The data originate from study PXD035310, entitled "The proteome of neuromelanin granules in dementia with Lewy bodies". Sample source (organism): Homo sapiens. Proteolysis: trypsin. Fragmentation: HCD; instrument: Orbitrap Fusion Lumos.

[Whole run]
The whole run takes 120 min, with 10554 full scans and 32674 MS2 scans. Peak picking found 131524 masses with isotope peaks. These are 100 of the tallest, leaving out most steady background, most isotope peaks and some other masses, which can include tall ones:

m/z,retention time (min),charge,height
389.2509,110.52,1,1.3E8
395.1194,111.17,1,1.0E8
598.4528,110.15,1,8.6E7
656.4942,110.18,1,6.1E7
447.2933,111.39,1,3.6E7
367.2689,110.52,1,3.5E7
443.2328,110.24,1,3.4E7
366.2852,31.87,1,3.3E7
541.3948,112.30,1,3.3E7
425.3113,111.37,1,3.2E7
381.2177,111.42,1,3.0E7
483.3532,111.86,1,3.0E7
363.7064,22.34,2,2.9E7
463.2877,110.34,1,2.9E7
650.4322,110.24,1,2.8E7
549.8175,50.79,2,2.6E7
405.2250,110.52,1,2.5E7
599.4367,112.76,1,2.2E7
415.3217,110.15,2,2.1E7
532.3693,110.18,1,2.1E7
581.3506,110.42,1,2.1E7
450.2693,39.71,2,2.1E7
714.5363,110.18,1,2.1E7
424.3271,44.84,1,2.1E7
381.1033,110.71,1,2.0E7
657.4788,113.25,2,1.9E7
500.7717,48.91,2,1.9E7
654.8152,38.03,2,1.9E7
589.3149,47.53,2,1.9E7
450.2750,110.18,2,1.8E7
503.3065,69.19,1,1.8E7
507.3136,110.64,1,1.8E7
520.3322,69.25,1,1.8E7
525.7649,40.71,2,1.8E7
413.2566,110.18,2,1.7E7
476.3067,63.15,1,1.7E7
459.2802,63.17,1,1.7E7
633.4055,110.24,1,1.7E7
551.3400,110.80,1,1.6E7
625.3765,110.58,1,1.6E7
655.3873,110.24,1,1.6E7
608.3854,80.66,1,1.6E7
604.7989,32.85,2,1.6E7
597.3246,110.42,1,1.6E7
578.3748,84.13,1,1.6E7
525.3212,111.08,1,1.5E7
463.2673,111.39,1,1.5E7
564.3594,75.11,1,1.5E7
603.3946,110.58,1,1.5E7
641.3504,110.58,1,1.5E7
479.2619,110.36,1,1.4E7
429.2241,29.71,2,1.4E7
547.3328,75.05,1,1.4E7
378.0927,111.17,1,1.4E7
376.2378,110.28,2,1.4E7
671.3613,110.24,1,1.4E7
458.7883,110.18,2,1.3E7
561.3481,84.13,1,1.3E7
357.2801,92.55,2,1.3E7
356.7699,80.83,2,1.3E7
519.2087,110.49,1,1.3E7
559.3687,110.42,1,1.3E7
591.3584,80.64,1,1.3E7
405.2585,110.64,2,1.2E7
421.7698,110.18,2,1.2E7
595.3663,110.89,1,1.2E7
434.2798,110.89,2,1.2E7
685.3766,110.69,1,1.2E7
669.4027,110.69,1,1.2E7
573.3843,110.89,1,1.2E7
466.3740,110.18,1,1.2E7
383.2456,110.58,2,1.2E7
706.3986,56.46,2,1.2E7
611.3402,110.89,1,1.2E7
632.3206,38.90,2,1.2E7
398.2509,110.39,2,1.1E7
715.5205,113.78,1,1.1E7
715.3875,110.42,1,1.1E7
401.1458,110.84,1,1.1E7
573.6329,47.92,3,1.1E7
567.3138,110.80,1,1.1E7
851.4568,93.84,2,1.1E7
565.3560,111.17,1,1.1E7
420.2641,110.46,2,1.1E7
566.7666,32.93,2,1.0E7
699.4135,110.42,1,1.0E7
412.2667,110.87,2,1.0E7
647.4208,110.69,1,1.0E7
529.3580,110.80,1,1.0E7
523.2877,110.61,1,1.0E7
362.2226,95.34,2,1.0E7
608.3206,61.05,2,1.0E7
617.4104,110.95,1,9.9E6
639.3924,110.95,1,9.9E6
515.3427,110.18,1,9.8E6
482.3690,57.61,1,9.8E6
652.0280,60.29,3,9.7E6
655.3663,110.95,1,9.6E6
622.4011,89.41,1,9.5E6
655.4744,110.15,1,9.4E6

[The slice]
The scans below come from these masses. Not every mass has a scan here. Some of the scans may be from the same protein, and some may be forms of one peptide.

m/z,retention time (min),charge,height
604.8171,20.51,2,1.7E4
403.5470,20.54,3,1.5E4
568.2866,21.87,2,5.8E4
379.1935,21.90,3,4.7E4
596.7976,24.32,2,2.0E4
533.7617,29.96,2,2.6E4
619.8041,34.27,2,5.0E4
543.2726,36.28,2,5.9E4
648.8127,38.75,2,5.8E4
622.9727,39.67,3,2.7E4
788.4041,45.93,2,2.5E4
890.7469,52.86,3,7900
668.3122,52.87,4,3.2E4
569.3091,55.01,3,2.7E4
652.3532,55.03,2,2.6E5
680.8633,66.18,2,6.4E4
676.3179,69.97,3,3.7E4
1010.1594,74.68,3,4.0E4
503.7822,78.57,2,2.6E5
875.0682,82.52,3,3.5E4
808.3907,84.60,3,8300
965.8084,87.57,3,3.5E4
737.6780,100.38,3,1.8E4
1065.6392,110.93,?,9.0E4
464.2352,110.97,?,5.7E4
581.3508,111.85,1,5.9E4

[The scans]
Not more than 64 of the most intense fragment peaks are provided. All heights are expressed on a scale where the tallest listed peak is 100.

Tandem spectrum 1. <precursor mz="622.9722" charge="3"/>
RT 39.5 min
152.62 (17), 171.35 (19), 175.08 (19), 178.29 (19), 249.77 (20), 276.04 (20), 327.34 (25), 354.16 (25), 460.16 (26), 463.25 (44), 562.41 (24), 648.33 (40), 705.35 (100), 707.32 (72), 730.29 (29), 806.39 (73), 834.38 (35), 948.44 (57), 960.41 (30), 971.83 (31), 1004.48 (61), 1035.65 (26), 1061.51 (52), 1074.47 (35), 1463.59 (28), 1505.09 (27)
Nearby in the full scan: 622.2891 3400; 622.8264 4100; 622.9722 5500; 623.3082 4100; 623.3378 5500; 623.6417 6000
Peak labels:
648.33: y6
705.35: y7
834.38: y8
948.44: y9
1061.51: y10
707.32: b6
354.16: b6^2
806.39: b7
First choice: KNM[Oxidation]GM[Oxidation]IVINEGSLDGTR, fairly confident
From: Phospholipid-transporting ATPase IA (ATP8A1, Q9Y2Q0)

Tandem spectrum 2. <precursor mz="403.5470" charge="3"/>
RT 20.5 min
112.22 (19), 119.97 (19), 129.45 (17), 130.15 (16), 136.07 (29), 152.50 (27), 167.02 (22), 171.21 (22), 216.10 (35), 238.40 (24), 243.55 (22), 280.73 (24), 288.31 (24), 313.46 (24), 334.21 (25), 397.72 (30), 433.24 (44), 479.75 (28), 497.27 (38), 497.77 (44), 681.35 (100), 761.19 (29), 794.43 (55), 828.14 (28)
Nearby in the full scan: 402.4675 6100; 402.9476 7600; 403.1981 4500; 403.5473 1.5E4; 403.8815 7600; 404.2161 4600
Peak labels:
794.43: y7
397.72: y7^2
433.24: y8^2
497.27: y9^2
216.10: b2
136.07: imm. Y
497.77: y9^2 isotope
First choice: SQQASVLQGYK, fairly confident
From: Methylcytosine dioxygenase TET2 (TET2, Q6N021)

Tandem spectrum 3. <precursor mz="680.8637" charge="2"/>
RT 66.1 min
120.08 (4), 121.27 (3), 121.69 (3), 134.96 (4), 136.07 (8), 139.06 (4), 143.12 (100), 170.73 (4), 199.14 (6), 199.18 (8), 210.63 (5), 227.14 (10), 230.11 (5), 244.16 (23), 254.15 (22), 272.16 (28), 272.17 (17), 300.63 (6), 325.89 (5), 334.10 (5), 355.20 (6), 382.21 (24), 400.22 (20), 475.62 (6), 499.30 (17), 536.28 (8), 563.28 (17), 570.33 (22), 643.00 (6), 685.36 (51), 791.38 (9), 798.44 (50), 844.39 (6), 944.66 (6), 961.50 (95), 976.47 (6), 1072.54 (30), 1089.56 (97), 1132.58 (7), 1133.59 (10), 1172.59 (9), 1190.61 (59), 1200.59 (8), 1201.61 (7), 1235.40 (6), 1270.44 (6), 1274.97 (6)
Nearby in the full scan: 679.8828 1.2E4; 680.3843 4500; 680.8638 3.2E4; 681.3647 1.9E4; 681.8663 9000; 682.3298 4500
Peak labels:
272.17: y2
499.30: y5
570.33: y6
685.36: y7
798.44: y8
961.50: y9
1190.61: y11
272.16: b2
400.22: b3
563.28: b4
791.38: b6
976.47: b9
536.28: y10-H2O^2
1172.59: y11-H2O
254.15: b2-H2O
382.21: b3-H2O
143.12: a1
244.16: a2
230.11: int TQ
136.07: imm. Y
First choice: [Carbamidomethyl]-ITQYLDAGGIPR, leaning
From: Calcium/calmodulin-dependent protein kinase type II subunit alpha (CAMK2A, Q9UQM7), if the peptide is right

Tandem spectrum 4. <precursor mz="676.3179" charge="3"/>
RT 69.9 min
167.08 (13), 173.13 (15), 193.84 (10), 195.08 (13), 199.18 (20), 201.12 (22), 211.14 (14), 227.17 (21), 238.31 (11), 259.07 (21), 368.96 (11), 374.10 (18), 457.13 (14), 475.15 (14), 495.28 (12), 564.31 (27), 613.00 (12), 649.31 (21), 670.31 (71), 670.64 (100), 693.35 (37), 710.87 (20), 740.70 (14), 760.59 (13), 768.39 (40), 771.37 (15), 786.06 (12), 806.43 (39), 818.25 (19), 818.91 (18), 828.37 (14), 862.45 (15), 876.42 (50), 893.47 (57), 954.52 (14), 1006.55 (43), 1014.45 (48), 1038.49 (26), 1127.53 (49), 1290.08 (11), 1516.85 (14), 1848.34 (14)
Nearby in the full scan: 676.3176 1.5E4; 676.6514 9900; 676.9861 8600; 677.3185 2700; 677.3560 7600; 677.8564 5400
Peak labels:
564.31: y4
693.35: y5
806.43: y6
893.47: y7
1006.55: y8
710.87: y12^2
768.39: y13^2
818.91: y14^2
876.42: y15^2
259.07: b2-NH3
374.10: b3-NH3
475.15: b4-NH3
818.25: b7-H2O
670.31: precursor-H2O^3
670.64: precursor-NH3^3
173.13: int LS-CO
201.12: int LS
First choice: QM[Oxidation]DTN[Deamidated]NDGKLSLEEFIR, fairly confident
From: Neuron-specific calcium-binding protein hippocalcin (HPCA, P84074) (or a close relative)

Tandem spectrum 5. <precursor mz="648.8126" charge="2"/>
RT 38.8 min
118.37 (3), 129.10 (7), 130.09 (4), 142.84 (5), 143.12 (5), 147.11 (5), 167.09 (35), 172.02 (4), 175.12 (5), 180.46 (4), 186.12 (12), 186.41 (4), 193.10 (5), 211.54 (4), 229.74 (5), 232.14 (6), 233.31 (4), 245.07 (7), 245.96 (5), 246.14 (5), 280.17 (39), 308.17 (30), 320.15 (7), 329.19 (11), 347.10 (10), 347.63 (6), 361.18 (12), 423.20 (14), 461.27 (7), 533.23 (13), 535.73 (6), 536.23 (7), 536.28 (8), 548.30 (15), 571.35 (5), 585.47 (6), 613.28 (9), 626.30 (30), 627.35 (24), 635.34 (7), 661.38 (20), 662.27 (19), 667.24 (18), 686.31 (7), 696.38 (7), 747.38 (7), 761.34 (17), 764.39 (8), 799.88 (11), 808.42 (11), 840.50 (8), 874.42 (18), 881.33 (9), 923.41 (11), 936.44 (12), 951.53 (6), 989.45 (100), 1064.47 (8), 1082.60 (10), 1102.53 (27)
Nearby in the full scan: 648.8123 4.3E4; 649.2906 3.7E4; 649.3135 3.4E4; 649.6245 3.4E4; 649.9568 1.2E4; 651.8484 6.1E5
Peak labels:
175.12: y1
232.14: y2
361.18: y3
533.23: y5
662.27: y6
761.34: y7
874.42: y8
989.45: y9
1102.53: y10
308.17: b2
423.20: b3
536.28: b4
635.34: b5
764.39: b6
936.44: b8
167.09: a1
280.17: a2
245.07: int DE
First choice: [Carbamidomethyl]-HIDLVEGDEGR, tentative; or H[Carbamidomethyl]IDLVEGDEGR, doubtful
From: Hexokinase-1 (HK1, P19367)

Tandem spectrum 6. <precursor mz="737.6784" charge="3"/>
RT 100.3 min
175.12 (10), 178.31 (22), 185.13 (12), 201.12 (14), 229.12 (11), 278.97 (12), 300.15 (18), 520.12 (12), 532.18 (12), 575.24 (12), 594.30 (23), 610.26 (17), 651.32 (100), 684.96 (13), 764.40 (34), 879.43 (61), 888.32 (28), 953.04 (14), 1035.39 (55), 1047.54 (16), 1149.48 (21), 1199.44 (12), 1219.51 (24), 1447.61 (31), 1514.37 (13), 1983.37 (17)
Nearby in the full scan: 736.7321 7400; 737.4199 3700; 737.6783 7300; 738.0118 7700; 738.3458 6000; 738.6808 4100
Peak labels:
175.12: y1
594.30: y5
651.32: y6
764.40: y7
879.43: y8
888.32: b9
1035.39: b10
1219.51: b12
1447.61: b14
185.13: int LA
201.12: int LD-CO
229.12: int LD
300.15: int ALD
First choice: TPDGTEN[Deamidated]GDFLALDLGGTNFR, leaning
From: Hexokinase-1 (HK1, P19367), if the peptide is right

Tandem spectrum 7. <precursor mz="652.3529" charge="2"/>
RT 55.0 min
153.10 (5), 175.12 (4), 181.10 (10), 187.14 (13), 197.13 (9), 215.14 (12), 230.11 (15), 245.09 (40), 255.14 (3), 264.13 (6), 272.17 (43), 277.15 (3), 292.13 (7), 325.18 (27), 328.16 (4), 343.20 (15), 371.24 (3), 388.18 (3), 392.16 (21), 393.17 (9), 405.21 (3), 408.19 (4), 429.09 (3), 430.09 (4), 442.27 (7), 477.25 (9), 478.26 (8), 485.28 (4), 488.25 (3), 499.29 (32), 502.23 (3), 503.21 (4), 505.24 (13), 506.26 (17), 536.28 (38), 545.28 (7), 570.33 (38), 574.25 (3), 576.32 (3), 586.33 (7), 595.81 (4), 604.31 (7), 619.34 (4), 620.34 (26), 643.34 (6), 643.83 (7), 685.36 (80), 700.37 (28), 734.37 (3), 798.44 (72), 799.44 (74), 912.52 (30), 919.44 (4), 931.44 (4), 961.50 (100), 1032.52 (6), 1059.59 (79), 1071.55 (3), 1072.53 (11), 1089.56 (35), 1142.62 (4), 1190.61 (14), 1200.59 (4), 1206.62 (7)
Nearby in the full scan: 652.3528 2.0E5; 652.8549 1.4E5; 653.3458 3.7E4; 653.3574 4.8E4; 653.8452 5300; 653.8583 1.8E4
Peak labels:
175.12: y1
272.17: y2
442.27: y4
499.29: y5
570.33: y6
685.36: y7
798.44: y8
961.50: y9
1089.56: y10
545.28: y10^2
1190.61: y11
595.81: y11^2
215.14: b2
343.20: b3
506.26: b4
619.34: b5
734.37: b6
919.44: b9
255.14: y2-NH3
277.15: y6-NH3^2
1071.55: y10-H2O
1072.53: y10-NH3
536.28: y10-H2O^2
197.13: b2-H2O
325.18: b3-H2O
488.25: b4-H2O
187.14: a2
478.26: a4
643.34: precursor-H2O^2
643.83: precursor-NH3^2
230.11: int TQ
264.13: int QY-CO
292.13: int QY
393.17: int TQY
405.21: int QYL
First choice: ITQYLDAGGIPR, confident
From: Calcium/calmodulin-dependent protein kinase type II subunit alpha (CAMK2A, Q9UQM7)
Probably mixed in: PM[Oxidation]FIVNTNVPR (2+), giving b2 245.09, y3 371.24, b3 392.16, y4 485.28, b4 505.24, y5 586.33, b5 604.31, y6 700.37, y7 799.44, y8 912.52, b9 1032.52, y9 1059.59, y10 1206.62

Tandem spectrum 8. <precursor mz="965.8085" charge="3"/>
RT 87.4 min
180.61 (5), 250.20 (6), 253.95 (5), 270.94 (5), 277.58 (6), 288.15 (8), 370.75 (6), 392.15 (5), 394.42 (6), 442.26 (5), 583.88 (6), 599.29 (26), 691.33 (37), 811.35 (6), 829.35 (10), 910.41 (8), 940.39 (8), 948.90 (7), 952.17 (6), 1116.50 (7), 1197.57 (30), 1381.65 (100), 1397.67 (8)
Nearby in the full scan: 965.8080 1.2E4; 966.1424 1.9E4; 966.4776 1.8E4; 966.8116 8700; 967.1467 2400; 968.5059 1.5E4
Peak labels:
442.26: y4
1197.57: y11
599.29: y11^2
1381.65: y13
691.33: y13^2
288.15: b3
829.35: b8
1116.50: b11
1397.67: b14-H2O
First choice: SLSPEDAESLSVLSVPSPDTANQEPTPK, tentative
From: Microtubule-associated protein 1A (MAP1A, P78559), if the peptide is right

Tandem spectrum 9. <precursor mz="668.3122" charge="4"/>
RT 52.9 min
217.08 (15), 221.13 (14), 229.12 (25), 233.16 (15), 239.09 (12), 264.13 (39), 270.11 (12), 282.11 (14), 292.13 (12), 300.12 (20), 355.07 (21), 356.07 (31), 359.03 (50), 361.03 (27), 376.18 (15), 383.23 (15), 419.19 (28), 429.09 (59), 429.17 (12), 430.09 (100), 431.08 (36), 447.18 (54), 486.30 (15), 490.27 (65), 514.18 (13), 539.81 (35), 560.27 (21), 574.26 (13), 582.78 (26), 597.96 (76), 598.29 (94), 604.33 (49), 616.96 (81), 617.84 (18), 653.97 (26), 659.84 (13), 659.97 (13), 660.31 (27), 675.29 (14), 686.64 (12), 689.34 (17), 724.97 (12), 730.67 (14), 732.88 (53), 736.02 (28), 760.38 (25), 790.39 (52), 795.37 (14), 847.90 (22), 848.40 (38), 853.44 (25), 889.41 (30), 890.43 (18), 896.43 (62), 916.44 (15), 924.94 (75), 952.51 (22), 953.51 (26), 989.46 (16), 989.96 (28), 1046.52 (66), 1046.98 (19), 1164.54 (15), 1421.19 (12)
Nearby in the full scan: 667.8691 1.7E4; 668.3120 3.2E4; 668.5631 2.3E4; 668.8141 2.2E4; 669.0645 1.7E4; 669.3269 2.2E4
Peak labels:
490.27: y8^2
539.81: y9^2
604.33: y10^2
732.88: y12^2
790.39: y13^2
847.90: y14^2
896.43: y15^2
597.96: y15^3
924.94: y16^2
616.96: y16^3
989.46: y17^2
659.97: y17^3
1046.98: y18^2
736.02: y19^3
217.08: b2
659.84: y11-NH3^2
300.12: b3-H2O
447.18: b4-H2O
560.27: b5-H2O
675.29: b6-H2O
229.12: int LD
270.11: int GPD
376.18: int FLD
598.29: y15^3 isotope
660.31: y17^3 isotope
848.40: y14^2 isotope
989.96: y17^2 isotope
First choice: ESTFLDEGPDDEQEVPLREHATR, confident
From: Microtubule-associated protein 1A (MAP1A, P78559)

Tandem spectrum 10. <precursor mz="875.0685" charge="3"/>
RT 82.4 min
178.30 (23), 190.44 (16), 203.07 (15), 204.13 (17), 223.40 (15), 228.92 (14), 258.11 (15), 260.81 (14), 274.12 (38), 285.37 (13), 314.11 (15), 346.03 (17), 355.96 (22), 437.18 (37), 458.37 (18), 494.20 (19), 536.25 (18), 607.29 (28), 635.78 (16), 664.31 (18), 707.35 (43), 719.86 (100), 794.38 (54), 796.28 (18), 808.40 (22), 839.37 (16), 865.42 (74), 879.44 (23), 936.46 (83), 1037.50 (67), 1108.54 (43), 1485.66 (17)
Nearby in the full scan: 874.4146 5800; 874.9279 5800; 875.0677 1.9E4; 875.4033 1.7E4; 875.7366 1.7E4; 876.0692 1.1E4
Peak labels:
204.13: y1
707.35: y6
794.38: y7
865.42: y8
936.46: y9
1037.50: y10
1108.54: y11
274.12: b2
437.18: b3
536.25: b4
607.29: b5
258.11: int EQ
494.20: int C[Carbamidomethyl]YVA
First choice: LC[Carbamidomethyl]YVALDFEQEM[Oxidation]ATAASSSSLEK[Carbamidomethyl], doubtful; or LC[Carbamidomethyl]YVALDFEQEM[Oxidation]ATAASSSSLE[Carbamidomethyl]K, doubtful
From: Actin, cytoplasmic 2 (ACTG1, P63261) (or a close relative), if the peptide is right

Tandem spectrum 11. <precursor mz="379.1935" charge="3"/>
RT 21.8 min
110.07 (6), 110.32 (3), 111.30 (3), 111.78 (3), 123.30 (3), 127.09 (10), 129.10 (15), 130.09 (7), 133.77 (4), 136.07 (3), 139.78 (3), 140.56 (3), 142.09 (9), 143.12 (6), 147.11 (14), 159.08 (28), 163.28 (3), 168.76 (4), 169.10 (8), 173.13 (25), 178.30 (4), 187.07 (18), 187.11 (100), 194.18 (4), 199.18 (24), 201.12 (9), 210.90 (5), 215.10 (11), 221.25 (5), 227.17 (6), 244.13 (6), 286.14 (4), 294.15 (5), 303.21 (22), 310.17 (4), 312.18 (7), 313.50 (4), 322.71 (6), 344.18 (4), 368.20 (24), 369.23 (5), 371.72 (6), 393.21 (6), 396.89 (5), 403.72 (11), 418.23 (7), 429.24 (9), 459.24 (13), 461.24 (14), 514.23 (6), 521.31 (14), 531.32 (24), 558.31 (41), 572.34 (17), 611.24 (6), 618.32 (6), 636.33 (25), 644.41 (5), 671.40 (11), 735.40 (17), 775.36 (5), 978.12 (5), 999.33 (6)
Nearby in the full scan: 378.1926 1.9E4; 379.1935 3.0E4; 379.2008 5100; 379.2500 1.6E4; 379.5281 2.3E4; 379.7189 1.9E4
Peak labels:
147.11: y1
294.15: y2
393.21: y3
521.31: y4
636.33: y5
735.40: y6
368.20: y6^2
403.72: y7^2
461.24: y8^2
215.10: b2
129.10: y1-H2O
130.09: y1-NH3
572.34: y5-CH4SO
618.32: y5-H2O
671.40: y6-CH4SO
371.72: y7-CH4SO^2
429.24: y8-CH4SO^2
187.11: a2
286.14: int VDA
First choice: DVDAVDKVM[Oxidation]K, confident
From: Protein S100-A1 (S100A1, P23297)

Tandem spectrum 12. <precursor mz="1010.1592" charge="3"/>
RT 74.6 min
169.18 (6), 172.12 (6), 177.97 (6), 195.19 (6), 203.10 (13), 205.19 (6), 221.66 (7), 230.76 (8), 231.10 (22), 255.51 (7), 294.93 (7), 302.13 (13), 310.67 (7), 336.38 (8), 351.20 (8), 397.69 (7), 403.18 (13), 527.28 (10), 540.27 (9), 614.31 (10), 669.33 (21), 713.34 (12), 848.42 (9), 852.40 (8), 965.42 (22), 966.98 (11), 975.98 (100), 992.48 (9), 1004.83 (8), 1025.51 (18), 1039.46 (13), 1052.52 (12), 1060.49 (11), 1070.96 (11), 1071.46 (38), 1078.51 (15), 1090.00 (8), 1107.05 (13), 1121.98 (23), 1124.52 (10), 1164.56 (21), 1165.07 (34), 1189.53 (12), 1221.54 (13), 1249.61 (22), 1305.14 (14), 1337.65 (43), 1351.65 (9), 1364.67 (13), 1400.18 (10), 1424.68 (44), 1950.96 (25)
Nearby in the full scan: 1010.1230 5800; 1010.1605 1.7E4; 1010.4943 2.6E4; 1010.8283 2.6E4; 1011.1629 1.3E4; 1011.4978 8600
Peak labels:
351.20: y3
852.40: y7
1052.52: y9
1337.65: y12
669.33: y12^2
1424.68: y13
848.42: y16^2
1950.96: y19
975.98: y19^2
1025.51: y20^2
1107.05: y21^2
1164.56: y22^2
1249.61: y24^2
231.10: b2
302.13: b3
403.18: b4
1078.51: b10
966.98: y19-H2O^2
1305.14: y25-NH3^2
1060.49: b10-H2O
203.10: a2
527.28: int PSAGTI
1165.07: y22^2 isotope
First choice: TEATQGLDYVPSAGTISPTSSLEEDKGFK, confident
From: Microtubule-associated protein 1A (MAP1A, P78559)

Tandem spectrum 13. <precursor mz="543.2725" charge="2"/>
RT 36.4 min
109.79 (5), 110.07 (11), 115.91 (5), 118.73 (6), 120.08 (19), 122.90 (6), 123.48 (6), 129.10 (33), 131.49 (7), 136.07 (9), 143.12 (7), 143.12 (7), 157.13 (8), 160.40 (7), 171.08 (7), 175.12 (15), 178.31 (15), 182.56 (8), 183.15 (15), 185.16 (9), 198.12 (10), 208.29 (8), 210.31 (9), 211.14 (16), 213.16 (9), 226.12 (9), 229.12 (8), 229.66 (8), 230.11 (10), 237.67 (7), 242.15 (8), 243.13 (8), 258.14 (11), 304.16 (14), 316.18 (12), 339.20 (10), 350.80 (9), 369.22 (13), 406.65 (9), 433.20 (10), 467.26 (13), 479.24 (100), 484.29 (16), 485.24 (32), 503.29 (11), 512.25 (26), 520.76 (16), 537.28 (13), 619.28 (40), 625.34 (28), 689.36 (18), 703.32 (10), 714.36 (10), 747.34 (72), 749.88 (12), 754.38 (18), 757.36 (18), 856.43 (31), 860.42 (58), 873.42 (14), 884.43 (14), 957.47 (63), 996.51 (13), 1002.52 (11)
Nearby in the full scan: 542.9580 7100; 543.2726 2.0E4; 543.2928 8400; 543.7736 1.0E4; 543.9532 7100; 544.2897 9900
Peak labels:
175.12: y1
304.16: y2
433.20: y3
619.28: y4
747.34: y5
860.42: y6
957.47: y7
479.24: y7^2
226.12: b2
339.20: b3
467.26: b4
198.12: a2
First choice: [Carbamidomethyl]-APIQWEER, fairly confident
From: Isocitrate dehydrogenase [NAD] subunit alpha, mitochondrial (IDH3A, P50213)

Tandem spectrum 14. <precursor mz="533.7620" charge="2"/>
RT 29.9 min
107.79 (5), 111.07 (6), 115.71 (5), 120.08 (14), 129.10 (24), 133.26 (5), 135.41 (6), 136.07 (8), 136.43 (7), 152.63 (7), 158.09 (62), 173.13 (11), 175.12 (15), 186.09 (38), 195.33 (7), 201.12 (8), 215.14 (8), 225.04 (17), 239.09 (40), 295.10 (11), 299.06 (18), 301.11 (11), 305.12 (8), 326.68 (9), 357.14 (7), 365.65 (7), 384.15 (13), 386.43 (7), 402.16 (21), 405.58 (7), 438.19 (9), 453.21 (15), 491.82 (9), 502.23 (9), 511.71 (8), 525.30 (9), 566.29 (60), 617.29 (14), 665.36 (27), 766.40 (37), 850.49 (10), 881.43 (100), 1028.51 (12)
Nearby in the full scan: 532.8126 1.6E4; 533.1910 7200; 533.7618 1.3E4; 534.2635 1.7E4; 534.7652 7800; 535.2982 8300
Peak labels:
175.12: y1
453.21: y3
566.29: y4
665.36: y5
766.40: y6
881.43: y7
186.09: b2
301.11: b3
402.16: b4
384.15: b4-H2O
158.09: a2
173.13: int TV-CO
201.12: int TV
136.07: imm. Y
First choice: [Carbamidomethyl]-GADTVIYDR, leaning
From: Phospholipid-transporting ATPase IA (ATP8A1, Q9Y2Q0), if the peptide is right

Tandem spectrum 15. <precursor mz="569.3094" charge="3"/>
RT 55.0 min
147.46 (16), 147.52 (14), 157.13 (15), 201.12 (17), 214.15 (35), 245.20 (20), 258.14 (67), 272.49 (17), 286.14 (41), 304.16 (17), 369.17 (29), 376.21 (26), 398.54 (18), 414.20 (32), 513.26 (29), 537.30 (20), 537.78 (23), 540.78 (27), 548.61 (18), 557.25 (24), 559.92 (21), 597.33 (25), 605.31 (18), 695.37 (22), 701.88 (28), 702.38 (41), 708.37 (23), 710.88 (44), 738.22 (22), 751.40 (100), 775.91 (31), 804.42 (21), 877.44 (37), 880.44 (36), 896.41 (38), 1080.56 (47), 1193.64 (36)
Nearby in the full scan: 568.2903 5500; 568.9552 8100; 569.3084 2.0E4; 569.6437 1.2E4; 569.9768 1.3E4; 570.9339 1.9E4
Peak labels:
751.40: y6
376.21: y6^2
880.44: y7
1080.56: y9
540.78: y9^2
1193.64: y10
597.33: y10^2
710.88: y12^2
286.14: b2
414.20: b3
513.26: b4
701.88: y12-H2O^2
702.38: y12-NH3^2
695.37: b6-H2O
258.14: a2
201.12: int LS
First choice: VE[Carbamidomethyl]QVLSLEPQHELK, doubtful; or [Carbamidomethyl]-VEQVLSLEPQHELK, doubtful
From: Vesicle-associated membrane protein-associated protein B/C (VAPB, O95292), if the peptide is right

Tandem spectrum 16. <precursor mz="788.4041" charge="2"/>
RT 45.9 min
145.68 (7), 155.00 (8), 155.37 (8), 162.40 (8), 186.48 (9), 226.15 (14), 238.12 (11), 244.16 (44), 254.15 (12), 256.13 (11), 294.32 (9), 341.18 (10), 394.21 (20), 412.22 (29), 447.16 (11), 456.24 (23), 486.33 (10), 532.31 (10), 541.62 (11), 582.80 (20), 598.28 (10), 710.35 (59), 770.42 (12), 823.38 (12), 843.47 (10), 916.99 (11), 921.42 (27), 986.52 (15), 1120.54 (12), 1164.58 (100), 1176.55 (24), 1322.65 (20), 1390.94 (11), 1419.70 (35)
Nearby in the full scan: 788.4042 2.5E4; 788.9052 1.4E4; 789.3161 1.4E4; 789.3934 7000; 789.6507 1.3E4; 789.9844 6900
Peak labels:
244.16: y2
456.24: y4
1164.58: y11
582.80: y11^2
1322.65: y13
1419.70: y14
710.35: y14^2
254.15: b2
341.18: b3
412.22: b4
823.38: b8
394.21: b4-H2O
226.15: a2
238.12: int PSA-H2O
256.13: int PSA
First choice: [Carbamidomethyl]-VPSAPGQESPIPDPK, fairly confident
From: Microtubule-associated protein 1A (MAP1A, P78559)

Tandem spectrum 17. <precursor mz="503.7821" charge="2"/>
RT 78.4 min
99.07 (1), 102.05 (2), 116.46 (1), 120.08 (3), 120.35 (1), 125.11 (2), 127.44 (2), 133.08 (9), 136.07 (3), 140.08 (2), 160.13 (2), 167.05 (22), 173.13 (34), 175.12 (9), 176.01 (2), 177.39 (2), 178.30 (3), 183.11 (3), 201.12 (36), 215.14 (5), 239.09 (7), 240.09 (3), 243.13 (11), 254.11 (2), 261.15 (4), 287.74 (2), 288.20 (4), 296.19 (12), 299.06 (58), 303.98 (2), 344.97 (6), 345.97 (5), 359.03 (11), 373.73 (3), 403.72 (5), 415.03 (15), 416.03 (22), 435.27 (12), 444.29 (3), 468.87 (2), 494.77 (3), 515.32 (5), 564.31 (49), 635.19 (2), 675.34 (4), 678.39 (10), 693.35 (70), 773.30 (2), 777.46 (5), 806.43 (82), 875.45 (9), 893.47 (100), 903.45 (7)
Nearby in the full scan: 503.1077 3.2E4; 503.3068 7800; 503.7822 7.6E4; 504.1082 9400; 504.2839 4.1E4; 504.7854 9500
Compared with scan 4, the neutral mass is about 1020.38 Da lighter. Recurring here: that scan's y4, y5, y6 and y7.
Peak labels:
175.12: y1
288.20: y2
435.27: y3
564.31: y4
693.35: y5
806.43: y6
403.72: y6^2
893.47: y7
201.12: b2
675.34: y5-H2O
875.45: y7-H2O
183.11: b2-H2O
296.19: b3-H2O
173.13: a2
494.77: precursor-H2O^2
215.14: int LE-CO
243.13: int LE
102.05: imm. E
120.08: imm. F
First choice: LSLEEFIR, confident
From: Neuron-specific calcium-binding protein hippocalcin (HPCA, P84074) (or a close relative)

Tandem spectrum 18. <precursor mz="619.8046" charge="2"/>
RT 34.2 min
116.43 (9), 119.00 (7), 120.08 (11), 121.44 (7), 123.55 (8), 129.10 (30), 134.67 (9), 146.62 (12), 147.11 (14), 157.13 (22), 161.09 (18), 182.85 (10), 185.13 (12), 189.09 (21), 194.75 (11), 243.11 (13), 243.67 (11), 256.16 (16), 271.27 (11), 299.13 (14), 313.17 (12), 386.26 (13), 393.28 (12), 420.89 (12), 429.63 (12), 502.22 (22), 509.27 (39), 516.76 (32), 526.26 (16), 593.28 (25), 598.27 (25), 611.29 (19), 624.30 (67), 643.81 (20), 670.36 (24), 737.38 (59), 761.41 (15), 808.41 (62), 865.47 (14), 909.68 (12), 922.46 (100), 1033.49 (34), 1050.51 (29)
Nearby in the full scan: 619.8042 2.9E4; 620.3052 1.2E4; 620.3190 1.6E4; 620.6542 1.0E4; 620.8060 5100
Peak labels:
147.11: y1
509.27: y4
624.30: y5
737.38: y6
808.41: y7
922.46: y8
1050.51: y9
189.09: b2
502.22: b5
129.10: y1-H2O
1033.49: y9-NH3
516.76: y9-H2O^2
299.13: b3-H2O
161.09: a2
611.29: precursor-NH3^2
157.13: int AL-CO
185.13: int AL
243.11: int QN
120.08: imm. F
First choice: TSQNALDFNTK, confident
From: Phospholipid-transporting ATPase IA (ATP8A1, Q9Y2Q0)

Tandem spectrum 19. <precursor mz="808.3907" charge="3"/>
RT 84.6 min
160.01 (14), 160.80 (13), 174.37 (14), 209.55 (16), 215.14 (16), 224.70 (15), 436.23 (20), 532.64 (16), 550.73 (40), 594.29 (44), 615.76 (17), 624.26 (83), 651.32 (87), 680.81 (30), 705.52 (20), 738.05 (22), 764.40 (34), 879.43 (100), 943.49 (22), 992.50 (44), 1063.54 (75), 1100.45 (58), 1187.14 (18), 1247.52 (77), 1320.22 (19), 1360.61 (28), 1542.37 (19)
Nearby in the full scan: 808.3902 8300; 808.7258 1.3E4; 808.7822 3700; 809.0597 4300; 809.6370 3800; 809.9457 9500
Peak labels: no assignments
First choice: no peptide assigned

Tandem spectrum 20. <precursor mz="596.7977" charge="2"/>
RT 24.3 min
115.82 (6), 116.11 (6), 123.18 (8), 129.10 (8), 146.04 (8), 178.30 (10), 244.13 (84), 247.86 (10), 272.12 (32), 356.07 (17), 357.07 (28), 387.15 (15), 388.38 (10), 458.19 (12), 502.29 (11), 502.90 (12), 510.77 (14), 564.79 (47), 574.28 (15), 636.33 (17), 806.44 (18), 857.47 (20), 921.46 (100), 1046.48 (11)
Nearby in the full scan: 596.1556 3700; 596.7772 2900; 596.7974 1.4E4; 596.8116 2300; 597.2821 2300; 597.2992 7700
Peak labels:
636.33: y5
806.44: y7
921.46: y8
510.77: y9^2
272.12: b2
387.15: b3
458.19: b4
1046.48: b9
129.10: y1-H2O
857.47: y8-CH4SO
244.13: a2
564.79: precursor-CH4SO^2
First choice: [Carbamidomethyl]-DVDAVDKVM[Oxidation]K, leaning; or D[Carbamidomethyl]VDAVDKVM[Oxidation]K, doubtful
From: Protein S100-A1 (S100A1, P23297)

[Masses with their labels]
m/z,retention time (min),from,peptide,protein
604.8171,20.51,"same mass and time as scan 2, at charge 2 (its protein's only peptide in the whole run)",SQQASVLQGYK,TET2 (rests on one peptide)
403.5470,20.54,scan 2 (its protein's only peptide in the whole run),SQQASVLQGYK,TET2 (rests on one peptide)
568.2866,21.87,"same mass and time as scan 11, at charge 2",DVDAVDKVM[Oxidation]K,S100A1
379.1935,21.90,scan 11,DVDAVDKVM[Oxidation]K,S100A1
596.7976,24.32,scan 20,[Carbamidomethyl]-DVDAVDKVM[Oxidation]K (site uncertain),S100A1
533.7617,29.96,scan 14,[Carbamidomethyl]-GADTVIYDR (uncertain),"ATP8A1, if the peptide is right"
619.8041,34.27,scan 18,TSQNALDFNTK,ATP8A1
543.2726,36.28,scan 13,[Carbamidomethyl]-APIQWEER,IDH3A
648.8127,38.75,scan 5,[Carbamidomethyl]-HIDLVEGDEGR (site uncertain),HK1
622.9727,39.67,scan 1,KNM[Oxidation]GM[Oxidation]IVINEGSLDGTR,ATP8A1
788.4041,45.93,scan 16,[Carbamidomethyl]-VPSAPGQESPIPDPK,MAP1A
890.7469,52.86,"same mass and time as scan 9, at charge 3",ESTFLDEGPDDEQEVPLREHATR,MAP1A
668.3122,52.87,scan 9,ESTFLDEGPDDEQEVPLREHATR,MAP1A
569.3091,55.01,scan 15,VE[Carbamidomethyl]QVLSLEPQHELK (only a guess),"VAPB, if the peptide is right"
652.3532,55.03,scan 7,ITQYLDAGGIPR,CAMK2A
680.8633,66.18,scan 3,[Carbamidomethyl]-ITQYLDAGGIPR (uncertain),"CAMK2A, if the peptide is right"
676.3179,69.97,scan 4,QM[Oxidation]DTN[Deamidated]NDGKLSLEEFIR,HPCA (or a close relative)
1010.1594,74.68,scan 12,TEATQGLDYVPSAGTISPTSSLEEDKGFK,MAP1A
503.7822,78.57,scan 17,LSLEEFIR,HPCA (or a close relative)
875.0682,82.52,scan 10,LC[Carbamidomethyl]YVALDFEQEM[Oxidation]ATAASSSSLEK[Carbamidomethyl] (only a guess),"ACTG1 (or a close relative), if the peptide is right"
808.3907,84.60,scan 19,unlabelled,-
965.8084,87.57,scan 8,SLSPEDAESLSVLSVPSPDTANQEPTPK (uncertain),"MAP1A, if the peptide is right"
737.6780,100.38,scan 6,TPDGTEN[Deamidated]GDFLALDLGGTNFR (uncertain),"HK1, if the peptide is right"
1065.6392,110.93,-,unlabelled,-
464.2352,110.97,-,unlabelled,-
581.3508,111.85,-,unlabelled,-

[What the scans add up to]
- Scans 1 and 18: 2 peptides of Phospholipid-transporting ATPase IA (ATP8A1, Q9Y2Q0). These scans cover residues 704-720 and 929-939 of its 1164 residues. Scan 14 may belong here too.
- Scans 4 and 17: 2 peptides of Neuron-specific calcium-binding protein hippocalcin (HPCA, P84074). These scans cover residues 155-171 of its 193 residues. Each could also come from a close relative.
- Scans 9, 12 and 16: 3 peptides of Microtubule-associated protein 1A (MAP1A, P78559). These scans cover residues 880-908, 1726-1748 and 1810-1824 of its 2803 residues. Scan 8 may belong here too.